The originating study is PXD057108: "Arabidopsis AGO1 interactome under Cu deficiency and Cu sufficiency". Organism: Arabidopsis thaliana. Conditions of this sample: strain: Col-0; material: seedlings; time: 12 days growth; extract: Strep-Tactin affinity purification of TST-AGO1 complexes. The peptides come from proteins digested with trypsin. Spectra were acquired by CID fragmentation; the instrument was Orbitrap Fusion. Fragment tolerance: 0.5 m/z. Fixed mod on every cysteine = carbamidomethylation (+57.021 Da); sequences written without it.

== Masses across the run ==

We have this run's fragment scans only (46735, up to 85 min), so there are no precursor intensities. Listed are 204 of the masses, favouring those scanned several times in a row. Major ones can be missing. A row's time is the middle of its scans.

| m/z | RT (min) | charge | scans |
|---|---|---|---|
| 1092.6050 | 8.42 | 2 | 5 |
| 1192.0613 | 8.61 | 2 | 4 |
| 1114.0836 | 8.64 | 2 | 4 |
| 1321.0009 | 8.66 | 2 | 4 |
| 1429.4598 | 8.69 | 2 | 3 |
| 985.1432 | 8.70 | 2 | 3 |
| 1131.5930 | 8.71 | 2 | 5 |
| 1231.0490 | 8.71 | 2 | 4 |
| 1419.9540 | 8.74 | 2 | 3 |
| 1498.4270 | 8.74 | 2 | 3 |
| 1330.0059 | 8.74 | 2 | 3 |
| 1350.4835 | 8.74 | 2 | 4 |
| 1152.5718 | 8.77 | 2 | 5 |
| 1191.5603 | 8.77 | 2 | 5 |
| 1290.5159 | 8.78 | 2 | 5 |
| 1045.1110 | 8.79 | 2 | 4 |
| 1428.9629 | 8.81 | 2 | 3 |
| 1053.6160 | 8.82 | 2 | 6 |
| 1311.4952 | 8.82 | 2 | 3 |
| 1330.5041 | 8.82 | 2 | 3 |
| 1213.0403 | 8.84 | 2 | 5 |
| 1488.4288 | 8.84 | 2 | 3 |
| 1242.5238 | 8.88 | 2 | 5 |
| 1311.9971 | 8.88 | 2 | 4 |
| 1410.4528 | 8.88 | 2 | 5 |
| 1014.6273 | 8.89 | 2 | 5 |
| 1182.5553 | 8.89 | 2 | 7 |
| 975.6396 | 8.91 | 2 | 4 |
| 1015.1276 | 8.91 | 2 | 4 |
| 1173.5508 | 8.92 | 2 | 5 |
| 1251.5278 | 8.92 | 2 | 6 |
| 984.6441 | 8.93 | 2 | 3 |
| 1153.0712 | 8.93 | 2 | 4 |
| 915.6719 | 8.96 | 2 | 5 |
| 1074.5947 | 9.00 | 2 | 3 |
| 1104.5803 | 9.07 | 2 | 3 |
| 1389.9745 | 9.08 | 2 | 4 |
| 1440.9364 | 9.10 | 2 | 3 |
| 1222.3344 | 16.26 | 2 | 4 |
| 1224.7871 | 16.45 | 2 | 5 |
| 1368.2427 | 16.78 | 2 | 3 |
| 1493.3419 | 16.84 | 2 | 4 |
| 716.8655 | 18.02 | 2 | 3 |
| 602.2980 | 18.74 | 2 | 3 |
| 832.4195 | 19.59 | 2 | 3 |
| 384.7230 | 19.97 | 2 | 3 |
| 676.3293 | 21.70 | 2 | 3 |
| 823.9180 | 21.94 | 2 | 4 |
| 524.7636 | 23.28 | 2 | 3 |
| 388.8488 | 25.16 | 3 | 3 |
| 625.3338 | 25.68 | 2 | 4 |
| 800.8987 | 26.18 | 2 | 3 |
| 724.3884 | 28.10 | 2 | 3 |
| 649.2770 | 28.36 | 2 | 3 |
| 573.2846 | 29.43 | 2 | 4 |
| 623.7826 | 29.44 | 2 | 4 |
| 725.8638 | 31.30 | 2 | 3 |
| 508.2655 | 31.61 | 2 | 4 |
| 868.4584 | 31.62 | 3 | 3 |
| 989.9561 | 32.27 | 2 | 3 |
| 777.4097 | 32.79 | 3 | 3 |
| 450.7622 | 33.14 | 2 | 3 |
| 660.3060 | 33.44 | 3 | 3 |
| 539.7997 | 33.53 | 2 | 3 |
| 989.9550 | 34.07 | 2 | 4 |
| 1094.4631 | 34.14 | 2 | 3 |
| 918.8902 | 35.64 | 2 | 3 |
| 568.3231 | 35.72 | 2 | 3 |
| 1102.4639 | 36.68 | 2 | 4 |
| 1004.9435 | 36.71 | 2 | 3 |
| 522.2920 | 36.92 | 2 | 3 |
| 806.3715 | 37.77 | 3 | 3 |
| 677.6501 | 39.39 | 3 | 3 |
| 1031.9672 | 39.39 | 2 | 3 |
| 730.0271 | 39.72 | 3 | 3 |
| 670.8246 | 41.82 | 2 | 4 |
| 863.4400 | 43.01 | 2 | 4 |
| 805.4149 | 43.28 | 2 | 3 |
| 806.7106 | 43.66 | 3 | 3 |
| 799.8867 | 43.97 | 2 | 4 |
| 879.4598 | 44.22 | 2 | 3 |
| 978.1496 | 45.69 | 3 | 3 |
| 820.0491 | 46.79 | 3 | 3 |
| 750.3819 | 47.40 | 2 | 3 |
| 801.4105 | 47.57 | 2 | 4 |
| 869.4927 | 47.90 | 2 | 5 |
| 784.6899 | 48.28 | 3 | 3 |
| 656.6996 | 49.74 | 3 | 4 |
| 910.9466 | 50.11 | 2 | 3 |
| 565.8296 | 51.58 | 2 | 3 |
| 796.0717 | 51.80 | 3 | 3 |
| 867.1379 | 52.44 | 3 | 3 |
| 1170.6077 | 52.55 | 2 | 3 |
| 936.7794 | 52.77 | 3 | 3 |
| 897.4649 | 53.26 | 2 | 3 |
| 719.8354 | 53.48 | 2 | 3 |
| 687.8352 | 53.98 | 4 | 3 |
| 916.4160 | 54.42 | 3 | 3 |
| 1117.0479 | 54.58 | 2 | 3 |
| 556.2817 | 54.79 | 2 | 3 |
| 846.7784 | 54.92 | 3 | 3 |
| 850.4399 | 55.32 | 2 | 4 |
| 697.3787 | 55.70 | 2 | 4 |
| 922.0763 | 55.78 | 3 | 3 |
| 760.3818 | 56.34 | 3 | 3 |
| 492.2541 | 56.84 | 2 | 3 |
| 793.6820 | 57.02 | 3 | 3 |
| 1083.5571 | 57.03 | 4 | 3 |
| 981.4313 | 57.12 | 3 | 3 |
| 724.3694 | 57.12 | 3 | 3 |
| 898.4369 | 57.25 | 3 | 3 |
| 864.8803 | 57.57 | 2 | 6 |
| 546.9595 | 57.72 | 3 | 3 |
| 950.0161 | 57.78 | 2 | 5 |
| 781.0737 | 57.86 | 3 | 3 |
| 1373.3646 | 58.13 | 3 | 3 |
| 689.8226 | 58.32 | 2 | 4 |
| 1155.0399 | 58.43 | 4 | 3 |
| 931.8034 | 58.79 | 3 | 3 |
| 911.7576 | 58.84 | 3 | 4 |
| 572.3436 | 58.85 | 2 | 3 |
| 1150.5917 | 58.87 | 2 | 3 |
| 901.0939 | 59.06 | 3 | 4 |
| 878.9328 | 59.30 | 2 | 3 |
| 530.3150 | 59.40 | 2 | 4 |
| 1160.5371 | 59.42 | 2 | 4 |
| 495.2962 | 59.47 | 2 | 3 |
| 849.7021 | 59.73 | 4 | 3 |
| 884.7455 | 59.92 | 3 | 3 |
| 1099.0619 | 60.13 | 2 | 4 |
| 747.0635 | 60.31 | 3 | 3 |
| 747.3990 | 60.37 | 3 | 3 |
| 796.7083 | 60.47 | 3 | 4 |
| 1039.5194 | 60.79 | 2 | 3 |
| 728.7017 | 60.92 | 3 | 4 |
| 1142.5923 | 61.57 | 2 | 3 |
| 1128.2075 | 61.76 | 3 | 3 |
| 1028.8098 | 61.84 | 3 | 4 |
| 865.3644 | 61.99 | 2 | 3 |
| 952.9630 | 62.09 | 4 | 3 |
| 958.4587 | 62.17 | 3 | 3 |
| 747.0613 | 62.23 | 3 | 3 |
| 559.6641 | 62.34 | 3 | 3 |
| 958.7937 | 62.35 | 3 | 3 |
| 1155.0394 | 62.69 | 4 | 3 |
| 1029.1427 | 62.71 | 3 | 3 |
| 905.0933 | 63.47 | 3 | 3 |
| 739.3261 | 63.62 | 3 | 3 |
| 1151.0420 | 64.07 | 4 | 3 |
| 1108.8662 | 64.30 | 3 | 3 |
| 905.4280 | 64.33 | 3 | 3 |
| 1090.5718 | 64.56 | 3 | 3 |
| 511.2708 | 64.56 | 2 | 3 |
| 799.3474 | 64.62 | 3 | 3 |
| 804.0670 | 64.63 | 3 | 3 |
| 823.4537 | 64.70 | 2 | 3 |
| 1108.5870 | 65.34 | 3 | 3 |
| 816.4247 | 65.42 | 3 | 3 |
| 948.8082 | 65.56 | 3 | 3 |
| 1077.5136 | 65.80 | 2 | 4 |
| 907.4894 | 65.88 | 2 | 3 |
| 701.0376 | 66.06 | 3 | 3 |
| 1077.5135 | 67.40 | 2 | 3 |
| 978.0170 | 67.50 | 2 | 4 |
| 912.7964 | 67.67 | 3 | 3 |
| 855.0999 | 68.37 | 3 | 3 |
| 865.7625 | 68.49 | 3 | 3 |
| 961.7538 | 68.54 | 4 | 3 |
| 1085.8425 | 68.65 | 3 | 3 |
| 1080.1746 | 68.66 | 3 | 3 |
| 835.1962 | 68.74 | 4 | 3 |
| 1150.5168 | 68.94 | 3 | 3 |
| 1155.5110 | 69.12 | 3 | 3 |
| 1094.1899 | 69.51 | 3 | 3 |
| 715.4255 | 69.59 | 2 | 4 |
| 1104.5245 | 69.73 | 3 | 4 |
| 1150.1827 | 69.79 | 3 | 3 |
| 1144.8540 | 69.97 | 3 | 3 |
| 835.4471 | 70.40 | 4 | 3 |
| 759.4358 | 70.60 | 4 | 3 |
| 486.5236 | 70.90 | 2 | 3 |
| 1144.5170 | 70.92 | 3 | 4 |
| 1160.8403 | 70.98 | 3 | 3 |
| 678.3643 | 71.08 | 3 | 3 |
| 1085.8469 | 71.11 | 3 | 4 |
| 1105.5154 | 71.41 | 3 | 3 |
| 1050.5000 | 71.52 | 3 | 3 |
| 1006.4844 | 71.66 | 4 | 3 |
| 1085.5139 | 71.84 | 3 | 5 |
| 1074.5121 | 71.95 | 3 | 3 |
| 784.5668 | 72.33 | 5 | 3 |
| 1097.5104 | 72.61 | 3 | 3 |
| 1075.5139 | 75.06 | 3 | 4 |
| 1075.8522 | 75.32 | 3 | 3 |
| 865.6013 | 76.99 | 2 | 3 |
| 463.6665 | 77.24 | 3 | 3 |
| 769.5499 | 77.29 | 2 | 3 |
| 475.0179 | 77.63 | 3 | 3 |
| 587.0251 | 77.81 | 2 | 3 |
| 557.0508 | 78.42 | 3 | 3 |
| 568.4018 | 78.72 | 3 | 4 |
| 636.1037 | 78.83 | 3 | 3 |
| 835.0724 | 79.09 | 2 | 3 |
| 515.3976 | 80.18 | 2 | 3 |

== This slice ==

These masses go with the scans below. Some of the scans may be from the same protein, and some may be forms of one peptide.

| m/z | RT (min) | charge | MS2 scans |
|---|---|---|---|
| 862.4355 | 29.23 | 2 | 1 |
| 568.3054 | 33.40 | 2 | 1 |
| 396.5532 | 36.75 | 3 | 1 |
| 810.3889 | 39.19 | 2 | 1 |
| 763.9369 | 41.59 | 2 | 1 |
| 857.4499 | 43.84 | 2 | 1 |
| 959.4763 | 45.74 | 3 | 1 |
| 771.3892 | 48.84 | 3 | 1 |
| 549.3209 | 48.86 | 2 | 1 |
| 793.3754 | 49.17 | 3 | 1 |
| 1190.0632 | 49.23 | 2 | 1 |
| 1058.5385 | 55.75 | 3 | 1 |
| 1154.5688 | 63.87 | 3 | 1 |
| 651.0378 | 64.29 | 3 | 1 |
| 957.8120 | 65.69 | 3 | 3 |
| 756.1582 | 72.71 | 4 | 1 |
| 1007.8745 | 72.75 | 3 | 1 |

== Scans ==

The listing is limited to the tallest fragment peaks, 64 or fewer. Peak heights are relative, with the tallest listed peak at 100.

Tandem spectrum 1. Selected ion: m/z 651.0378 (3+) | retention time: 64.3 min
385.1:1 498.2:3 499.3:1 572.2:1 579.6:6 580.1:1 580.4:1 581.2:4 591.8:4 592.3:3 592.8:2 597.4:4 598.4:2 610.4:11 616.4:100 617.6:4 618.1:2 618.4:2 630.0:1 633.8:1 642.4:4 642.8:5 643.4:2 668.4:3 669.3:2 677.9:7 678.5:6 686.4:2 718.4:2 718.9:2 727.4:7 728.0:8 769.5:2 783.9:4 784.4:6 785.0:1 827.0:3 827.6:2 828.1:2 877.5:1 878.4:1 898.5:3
Assignment: GVDILVATPGRLNDLLER
Posterior probability: 90%
Peak assignments: b5 = 498.2 | b5 M+1 = 499.3 | y10 2+ = 591.8 | b6 = 597.4 | b6 M+1 = 598.4 | y11 2+ = 642.4 | b7 = 668.4 | y12 2+ = 677.9 | y13 2+ = 727.4 | y14 2+ = 783.9

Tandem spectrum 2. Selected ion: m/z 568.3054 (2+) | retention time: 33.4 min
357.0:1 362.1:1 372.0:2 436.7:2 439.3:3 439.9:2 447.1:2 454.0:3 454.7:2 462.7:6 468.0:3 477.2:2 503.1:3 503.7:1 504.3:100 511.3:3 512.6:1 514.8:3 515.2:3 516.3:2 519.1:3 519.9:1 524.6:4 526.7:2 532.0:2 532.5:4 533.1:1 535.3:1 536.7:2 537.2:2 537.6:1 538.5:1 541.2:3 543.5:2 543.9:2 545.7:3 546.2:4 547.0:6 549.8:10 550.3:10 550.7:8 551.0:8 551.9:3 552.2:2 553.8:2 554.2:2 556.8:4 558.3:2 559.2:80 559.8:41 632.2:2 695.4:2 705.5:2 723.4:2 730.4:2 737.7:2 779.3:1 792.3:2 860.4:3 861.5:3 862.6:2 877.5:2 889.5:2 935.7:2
Assignment: SGIVFQVEEK
Posterior probability: 40%
Peak assignments: y4 or b5 = 504.3 | parent-H2O 2+ = 559.2

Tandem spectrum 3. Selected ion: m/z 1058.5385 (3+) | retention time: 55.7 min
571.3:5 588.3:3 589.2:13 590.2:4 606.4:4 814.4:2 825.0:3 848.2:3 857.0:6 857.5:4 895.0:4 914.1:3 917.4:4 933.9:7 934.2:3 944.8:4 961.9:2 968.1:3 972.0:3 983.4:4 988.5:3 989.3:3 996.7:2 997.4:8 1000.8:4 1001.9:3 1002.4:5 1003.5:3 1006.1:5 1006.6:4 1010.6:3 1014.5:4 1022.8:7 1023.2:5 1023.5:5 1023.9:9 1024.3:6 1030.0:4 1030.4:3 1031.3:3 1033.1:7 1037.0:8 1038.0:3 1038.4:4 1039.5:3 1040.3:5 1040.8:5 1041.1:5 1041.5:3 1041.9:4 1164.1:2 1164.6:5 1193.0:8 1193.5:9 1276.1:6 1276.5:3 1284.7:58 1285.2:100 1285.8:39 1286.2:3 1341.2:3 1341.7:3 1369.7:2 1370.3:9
Assignment: ASNYGLPSGPSAPVDAFSSIDHKQPPLAPPR
Posterior probability: 90%
Peak assignments: b6-NH3 = 589.2 | b6-NH3 M+1 = 590.2 | b6 = 606.4 | y19 2+ = 1037.0 | y23 2+ = 1193.0 | y25 2+ = 1284.7 | y26 2+ = 1341.2

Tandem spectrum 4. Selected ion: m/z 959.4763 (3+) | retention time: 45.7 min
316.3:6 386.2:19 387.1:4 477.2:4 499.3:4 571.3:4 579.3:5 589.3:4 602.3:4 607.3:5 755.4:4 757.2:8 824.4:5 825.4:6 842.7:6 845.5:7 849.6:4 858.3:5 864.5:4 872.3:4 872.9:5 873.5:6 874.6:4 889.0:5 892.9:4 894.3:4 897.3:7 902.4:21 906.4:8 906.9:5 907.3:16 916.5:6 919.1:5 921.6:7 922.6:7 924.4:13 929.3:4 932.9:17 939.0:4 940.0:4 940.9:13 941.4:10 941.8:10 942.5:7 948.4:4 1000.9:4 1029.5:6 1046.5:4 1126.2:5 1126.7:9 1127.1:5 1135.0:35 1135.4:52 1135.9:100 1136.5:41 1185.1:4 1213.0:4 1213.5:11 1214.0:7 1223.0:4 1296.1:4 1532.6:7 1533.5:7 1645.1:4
Assignment: LSSYGVPNGPSAPVDYSPYDHRQLQK as its M+1 isotope
Posterior probability: 85%
Peak assignments: y4-NH3 = 499.3 | b6-H2O = 589.3 | b6 = 607.3 | b9-NH3 = 858.3 | y14 2+ = 873.5 | y7-H2O = 906.4 | y7-NH3 = 907.3 | y7 = 924.4 | y18 2+ = 1029.5 | y20 2+ = 1135.4 | y22 2+ = 1213.5

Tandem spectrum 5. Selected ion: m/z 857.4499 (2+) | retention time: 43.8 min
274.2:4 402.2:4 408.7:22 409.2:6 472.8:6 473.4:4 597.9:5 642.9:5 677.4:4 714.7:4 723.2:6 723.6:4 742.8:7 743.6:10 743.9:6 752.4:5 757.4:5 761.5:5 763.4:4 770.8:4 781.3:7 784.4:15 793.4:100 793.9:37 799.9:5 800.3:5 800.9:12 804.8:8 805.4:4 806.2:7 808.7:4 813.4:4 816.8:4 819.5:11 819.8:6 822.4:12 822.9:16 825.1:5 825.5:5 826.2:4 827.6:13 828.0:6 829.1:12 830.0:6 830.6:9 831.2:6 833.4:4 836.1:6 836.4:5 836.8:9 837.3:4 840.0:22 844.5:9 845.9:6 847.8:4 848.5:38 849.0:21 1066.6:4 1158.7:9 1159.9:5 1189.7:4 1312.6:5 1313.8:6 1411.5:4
Assignment: not identified

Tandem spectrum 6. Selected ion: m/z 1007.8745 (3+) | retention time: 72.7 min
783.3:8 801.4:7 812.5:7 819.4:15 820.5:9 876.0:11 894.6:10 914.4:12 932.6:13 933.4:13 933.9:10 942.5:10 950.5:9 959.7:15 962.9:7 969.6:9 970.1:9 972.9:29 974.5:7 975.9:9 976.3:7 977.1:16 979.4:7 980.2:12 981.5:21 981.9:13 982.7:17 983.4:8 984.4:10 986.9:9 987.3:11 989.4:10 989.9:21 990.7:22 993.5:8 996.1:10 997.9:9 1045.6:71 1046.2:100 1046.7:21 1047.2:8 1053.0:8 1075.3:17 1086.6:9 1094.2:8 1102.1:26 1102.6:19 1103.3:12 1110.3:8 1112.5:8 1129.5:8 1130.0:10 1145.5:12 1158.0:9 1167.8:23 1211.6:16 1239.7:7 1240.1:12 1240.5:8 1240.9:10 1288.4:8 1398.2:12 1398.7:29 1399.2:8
Assignment: LIDSDGSMIPELINSLELVRPSGRPQGK
Posterior probability: 90%
Peak assignments: b8-H2O = 801.4 | b9 or y17 2+ = 932.6 | y19 2+ = 1045.6 | y21 2+ = 1167.8 | y22 2+ = 1211.6 | y23 2+ = 1240.1

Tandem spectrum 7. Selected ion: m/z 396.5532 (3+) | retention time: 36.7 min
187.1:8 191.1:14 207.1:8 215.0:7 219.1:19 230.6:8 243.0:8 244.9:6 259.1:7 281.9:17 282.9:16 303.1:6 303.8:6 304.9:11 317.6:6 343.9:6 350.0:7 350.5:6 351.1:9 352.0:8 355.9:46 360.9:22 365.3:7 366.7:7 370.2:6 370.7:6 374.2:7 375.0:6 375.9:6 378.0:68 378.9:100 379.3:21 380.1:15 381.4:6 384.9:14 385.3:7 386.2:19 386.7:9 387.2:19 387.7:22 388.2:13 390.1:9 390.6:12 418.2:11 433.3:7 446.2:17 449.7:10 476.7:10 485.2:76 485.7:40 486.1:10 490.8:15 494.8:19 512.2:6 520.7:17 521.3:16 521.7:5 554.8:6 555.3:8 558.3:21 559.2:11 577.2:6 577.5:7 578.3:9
Assignment: FAATIESAHLK
Posterior probability: 70%
Peak assignments: a2 = 191.1 | b2 = 219.1 | b7 2+ = 360.9 | y8 2+ = 449.7 | y9 2+ = 485.2 | y10 2+ = 520.7 | y5 = 555.3

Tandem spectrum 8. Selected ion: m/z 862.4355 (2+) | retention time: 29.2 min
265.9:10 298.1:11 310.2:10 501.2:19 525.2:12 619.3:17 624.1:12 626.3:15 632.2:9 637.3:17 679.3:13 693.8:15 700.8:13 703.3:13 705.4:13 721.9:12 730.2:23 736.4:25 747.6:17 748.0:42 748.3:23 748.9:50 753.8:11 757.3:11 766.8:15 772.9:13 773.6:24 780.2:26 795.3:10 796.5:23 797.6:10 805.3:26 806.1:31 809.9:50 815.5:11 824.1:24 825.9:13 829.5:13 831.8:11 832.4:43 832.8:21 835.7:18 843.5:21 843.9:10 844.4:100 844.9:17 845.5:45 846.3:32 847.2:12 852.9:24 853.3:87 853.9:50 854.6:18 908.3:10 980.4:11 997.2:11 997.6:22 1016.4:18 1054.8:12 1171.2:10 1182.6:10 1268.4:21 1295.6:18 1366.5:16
Assignment: KNDALGQQATATTGGYK
Posterior probability: 99%
Peak assignments: y2 = 310.2 | y5 or b5-NH3 = 525.2 | y6 = 626.3 | y7-H2O or b14 2+ = 679.3 | parent-H2O 2+ = 853.3 | y10-NH3 = 980.4 | y10 = 997.6 | y12 = 1182.6 | y13 = 1295.6

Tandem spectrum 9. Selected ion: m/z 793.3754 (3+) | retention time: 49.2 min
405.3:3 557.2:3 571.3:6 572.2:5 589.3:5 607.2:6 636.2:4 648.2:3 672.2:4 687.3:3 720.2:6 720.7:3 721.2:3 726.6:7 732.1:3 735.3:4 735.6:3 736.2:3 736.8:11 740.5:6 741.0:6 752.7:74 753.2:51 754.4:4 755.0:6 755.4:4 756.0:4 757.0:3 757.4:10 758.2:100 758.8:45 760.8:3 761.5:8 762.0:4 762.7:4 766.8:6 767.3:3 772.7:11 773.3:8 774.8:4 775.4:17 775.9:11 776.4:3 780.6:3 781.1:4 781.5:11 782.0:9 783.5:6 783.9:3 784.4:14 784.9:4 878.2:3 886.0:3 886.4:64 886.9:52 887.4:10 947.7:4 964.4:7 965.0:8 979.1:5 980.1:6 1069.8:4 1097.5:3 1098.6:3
Assignment: LSSYGVPNGPSAPVDYSPYDHR
Posterior probability: 90%
Peak assignments: b6 = 607.2 | y5 = 687.3 | y13 2+ = 752.7 | y6-NH3 = 757.4 | y16 2+ = 886.4

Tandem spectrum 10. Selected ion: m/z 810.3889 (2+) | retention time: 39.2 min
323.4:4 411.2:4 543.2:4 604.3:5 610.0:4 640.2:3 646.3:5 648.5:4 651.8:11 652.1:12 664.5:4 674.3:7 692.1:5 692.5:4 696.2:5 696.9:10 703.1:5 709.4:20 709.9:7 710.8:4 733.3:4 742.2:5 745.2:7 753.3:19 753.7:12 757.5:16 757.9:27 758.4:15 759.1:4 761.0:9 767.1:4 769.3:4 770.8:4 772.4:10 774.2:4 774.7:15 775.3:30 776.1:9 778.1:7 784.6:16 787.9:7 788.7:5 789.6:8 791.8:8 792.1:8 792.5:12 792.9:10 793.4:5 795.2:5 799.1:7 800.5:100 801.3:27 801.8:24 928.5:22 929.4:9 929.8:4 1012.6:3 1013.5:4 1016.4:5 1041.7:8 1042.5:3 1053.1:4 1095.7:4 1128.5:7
Assignment: SDDSSSIKPVWNER
Posterior probability: 99%
Peak assignments: y4 = 604.3 | y11 2+ = 652.1 | b7-H2O = 674.3 | b7 = 692.5 | y12 2+ = 709.4 | y6 = 800.5 | y6 M+1 = 801.3 | y7 = 928.5 | y7 M+1 = 929.4 | b10 = 1016.4 | y8 = 1041.7 | y8 M+1 = 1042.5 | y9 = 1128.5

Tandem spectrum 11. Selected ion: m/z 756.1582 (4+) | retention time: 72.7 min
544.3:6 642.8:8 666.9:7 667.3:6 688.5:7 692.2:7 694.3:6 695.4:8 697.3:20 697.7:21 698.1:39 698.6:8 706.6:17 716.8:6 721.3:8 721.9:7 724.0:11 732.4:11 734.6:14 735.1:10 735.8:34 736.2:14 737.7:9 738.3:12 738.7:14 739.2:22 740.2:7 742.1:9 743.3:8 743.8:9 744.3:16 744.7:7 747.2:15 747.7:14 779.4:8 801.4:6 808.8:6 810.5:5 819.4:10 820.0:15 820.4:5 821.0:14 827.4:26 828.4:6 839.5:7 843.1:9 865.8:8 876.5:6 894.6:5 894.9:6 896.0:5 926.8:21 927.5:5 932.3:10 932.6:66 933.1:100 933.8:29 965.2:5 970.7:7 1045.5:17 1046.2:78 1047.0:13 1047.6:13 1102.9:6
Assignment: LIDSDGSMIPELINSLELVRPSGRPQGK
Posterior probability: 90%
Peak assignments: b5 = 544.3 | b7 = 688.5 | y19 3+ = 697.7 | b8-H2O = 801.4 | b8 or y15 2+ = 819.4 | y17 2+ or y26 3+ = 932.6 | y19 2+ = 1045.5

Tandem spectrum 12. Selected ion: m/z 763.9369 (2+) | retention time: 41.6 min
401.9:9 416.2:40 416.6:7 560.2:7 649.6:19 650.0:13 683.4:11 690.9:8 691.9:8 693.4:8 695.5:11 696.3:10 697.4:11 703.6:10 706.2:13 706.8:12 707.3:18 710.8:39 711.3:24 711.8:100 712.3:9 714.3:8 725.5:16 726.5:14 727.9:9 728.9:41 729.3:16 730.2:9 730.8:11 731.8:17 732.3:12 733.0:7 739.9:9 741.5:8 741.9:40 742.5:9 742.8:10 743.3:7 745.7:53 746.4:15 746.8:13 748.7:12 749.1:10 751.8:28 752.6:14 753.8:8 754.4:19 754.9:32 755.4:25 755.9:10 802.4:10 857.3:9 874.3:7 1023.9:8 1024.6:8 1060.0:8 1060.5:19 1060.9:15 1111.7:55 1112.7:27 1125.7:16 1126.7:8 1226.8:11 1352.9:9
Assignment: SGRTPILVATDVAAR
Posterior probability: 99%
Peak assignments: y8 2+ = 401.9 | y4 = 416.2 | y13 2+ = 691.9 | y7 = 703.6 | b7 = 725.5 | parent-H2O 2+ = 754.9 | y8 = 802.4 | b11 = 1111.7 | b11 M+1 = 1112.7 | y11 = 1125.7 | y11 M+1 = 1126.7 | y12 = 1226.8 | b14 = 1352.9

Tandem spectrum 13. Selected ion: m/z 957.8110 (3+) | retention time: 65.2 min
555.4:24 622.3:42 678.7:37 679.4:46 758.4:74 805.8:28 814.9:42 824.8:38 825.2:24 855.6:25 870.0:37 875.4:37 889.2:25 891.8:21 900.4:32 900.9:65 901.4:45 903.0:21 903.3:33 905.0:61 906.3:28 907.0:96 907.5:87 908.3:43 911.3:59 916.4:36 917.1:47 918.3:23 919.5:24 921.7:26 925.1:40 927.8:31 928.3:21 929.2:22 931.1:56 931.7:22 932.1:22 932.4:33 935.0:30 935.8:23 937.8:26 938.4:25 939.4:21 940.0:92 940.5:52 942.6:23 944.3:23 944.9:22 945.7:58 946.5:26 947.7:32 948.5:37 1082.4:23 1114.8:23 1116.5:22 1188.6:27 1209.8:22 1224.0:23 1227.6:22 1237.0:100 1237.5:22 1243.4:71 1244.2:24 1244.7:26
Assignment: GLDIPHVAHVVN[Deamidated]FDLPNDIDDYVHR
Posterior probability: 45%
Peak assignments: b14 2+ = 758.4 | b15-H2O 2+ = 805.8 | b15 2+ = 814.9 | y21 3+ = 825.2 | y15 2+ = 917.1 | b9 = 940.5 | y20 2+ = 1188.6 | y21 2+ = 1237.0 | y10 = 1243.4

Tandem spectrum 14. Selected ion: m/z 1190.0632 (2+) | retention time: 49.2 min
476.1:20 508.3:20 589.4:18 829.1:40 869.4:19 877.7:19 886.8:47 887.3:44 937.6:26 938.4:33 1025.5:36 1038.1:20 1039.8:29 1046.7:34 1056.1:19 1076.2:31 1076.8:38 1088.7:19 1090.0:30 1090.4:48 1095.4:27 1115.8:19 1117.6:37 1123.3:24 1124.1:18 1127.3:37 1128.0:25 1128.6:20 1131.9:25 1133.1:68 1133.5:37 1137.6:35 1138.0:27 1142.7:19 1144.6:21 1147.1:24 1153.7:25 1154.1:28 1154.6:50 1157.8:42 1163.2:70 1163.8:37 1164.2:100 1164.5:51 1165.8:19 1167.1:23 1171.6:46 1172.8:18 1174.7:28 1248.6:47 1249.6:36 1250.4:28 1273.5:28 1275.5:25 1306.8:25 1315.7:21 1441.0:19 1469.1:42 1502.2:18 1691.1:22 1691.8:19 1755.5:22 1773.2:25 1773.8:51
Assignment: LSSYGVPN[Deamidated]GPSAPVDYSPYDHR
Posterior probability: 50%
Next best: LSSYGVPNGPSAPVDYSPYDHR as its M+1 isotope, 10%
A deamidated peptide is hard to tell from a heavier isotope of the unmodified one.
Peak assignments (top candidate): b5 = 508.3 | b6-H2O = 589.4 | y16 2+ = 886.8 | y7 = 937.6 | y19 2+ = 1046.7 | y20 2+ = 1090.4 | y10 = 1248.6 | y10 M+1 = 1249.6

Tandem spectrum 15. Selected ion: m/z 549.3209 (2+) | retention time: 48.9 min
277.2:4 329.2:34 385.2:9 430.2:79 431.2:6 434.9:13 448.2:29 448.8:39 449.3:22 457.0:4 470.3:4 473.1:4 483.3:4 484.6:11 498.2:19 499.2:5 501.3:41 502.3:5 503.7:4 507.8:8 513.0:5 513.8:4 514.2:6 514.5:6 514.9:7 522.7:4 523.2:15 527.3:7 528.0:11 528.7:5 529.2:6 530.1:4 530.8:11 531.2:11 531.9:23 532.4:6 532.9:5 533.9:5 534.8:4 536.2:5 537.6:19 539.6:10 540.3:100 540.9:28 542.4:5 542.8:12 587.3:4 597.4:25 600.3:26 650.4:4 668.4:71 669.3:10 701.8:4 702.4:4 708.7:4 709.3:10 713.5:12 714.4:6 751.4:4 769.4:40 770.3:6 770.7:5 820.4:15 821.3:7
Relative to scan 1, this peptide measures about 853.46 Da lighter. Recurring here: that scan's b5, b6 and b7.
Assignment: GVDILVATPGR
Posterior probability: 99%
Peak assignments: y3 = 329.2 | b4 = 385.2 | y4 = 430.2 | y4 M+1 = 431.2 | a5 = 470.3 | y5-H2O = 483.3 | b5 = 498.2 | b5 M+1 = 499.2 | y5 = 501.3 | y5 M+1 = 502.3 | parent-H2O 2+ = 540.3 | b6 = 597.4 | y6 = 600.3 | b7-H2O = 650.4 | b7 = 668.4 | b7 M+1 = 669.3 | y7 = 713.5 | y7 M+1 = 714.4 | b8-H2O = 751.4 | b8 = 769.4 | b8 M+1 = 770.3

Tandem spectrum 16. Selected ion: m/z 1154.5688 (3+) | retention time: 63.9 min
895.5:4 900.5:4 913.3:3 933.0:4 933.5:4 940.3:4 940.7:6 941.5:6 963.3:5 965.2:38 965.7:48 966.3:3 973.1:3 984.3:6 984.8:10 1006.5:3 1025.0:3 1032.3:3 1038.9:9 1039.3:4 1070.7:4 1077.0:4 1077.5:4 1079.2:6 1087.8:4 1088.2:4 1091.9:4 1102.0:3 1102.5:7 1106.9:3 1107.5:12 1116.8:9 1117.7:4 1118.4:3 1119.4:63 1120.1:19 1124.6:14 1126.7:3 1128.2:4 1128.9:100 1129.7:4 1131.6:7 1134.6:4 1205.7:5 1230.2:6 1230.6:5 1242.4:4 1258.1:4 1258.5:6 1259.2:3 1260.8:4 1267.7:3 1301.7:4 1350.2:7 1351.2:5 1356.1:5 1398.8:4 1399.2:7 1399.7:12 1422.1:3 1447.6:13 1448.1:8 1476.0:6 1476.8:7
Assignment: FSNYGPPPSGPSAPVDAFLVTEYKPQAPPMGSR
Posterior probability: 90%
Peak assignments: y28 3+ = 965.2 | y30 3+ = 1038.9 | y28 2+ = 1447.6

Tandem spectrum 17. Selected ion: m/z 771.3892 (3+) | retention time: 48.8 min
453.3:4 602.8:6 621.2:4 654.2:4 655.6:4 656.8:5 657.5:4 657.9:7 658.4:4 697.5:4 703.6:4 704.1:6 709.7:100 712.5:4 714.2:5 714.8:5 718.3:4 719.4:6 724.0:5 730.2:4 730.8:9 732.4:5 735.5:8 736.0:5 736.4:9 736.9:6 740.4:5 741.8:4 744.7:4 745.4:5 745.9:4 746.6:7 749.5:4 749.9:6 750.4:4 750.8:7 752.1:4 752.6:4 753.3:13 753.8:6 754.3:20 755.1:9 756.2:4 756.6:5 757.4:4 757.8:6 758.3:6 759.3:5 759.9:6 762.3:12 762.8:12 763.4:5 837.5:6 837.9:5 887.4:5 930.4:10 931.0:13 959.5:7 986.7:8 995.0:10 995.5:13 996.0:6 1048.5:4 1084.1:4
Assignment: SVHESVLNIEVFHSNSSDLAK
Posterior probability: 90%
Peak assignments: b4 = 453.3 | y19 3+ = 709.7 | y17 2+ = 930.4 | y18 2+ = 995.5

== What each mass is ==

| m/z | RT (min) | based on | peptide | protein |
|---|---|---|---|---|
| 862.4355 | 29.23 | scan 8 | KNDALGQQATATTGGYK | Nicalin (A0A654FDL4) |
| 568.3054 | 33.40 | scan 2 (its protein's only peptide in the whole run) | SGIVFQVEEK (only a guess) | Uncharacterized protein T32M21_80 (Q9LZ77), if the peptide is right (rests on one peptide) |
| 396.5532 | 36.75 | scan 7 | FAATIESAHLK (uncertain) | PP2AA3, if the peptide is right |
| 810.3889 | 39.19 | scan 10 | SDDSSSIKPVWNER | Calcium-dependent lipid-binding (CaLB domain) family protein (Q9LNV0) |
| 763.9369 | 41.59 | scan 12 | SGRTPILVATDVAAR | RH37 |
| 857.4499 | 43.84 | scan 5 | unknown | - |
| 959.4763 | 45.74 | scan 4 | LSSYGVPNGPSAPVDYSPYDHRQLQK as its M+1 isotope | Calcium-dependent lipid-binding (CaLB domain) family protein (Q9LNV0) |
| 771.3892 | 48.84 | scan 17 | SVHESVLNIEVFHSNSSDLAK | Calcium-dependent lipid-binding (CaLB domain) family protein (Q9LNV0) |
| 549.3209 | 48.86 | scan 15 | GVDILVATPGR | RH37 (or a close relative) |
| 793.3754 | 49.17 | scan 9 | LSSYGVPNGPSAPVDYSPYDHR | Calcium-dependent lipid-binding (CaLB domain) family protein (Q9LNV0) |
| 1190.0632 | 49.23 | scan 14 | LSSYGVPN[Deamidated]GPSAPVDYSPYDHR (only a guess) | Calcium-dependent lipid-binding (CaLB domain) family protein (Q9LNV0), if the peptide is right |
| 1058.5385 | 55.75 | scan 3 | ASNYGLPSGPSAPVDAFSSIDHKQPPLAPPR | Calcium-dependent lipid-binding (CaLB domain) family protein (Q9LNV0) |
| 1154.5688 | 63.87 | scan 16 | FSNYGPPPSGPSAPVDAFLVTEYKPQAPPMGSR | Calcium-dependent lipid-binding (CaLB domain) family protein (Q9LNV0) |
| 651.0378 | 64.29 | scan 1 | GVDILVATPGRLNDLLER | RH37 (or a close relative) |
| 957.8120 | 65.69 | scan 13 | GLDIPHVAHVVN[Deamidated]FDLPNDIDDYVHR (only a guess) | RH37 (or a close relative), if the peptide is right |
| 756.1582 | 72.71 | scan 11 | LIDSDGSMIPELINSLELVRPSGRPQGK | Calcium-dependent lipid-binding (CaLB domain) family protein (Q9LNV0) |
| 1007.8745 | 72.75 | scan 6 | LIDSDGSMIPELINSLELVRPSGRPQGK | Calcium-dependent lipid-binding (CaLB domain) family protein (Q9LNV0) |

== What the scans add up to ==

- Scans 1, 12 and 15: 3 peptides of DEAD-box ATP-dependent RNA helicase 37 (RH37, Q84W89). These scans cover residues 287-304 and 466-480 of its 633 residues. 2 of the peptides could also come from a close relative. Scan 13 may belong here too.
- Scans 3, 4, 6, 9, 10, 11, 16 and 17: 7 peptides of Calcium-dependent lipid-binding (CaLB domain) family protein (At1g07310, Q9LNV0). These scans cover residues 47-60, 68-88, 101-128 and 226-315 of its 352 residues. Scan 14 may belong here too.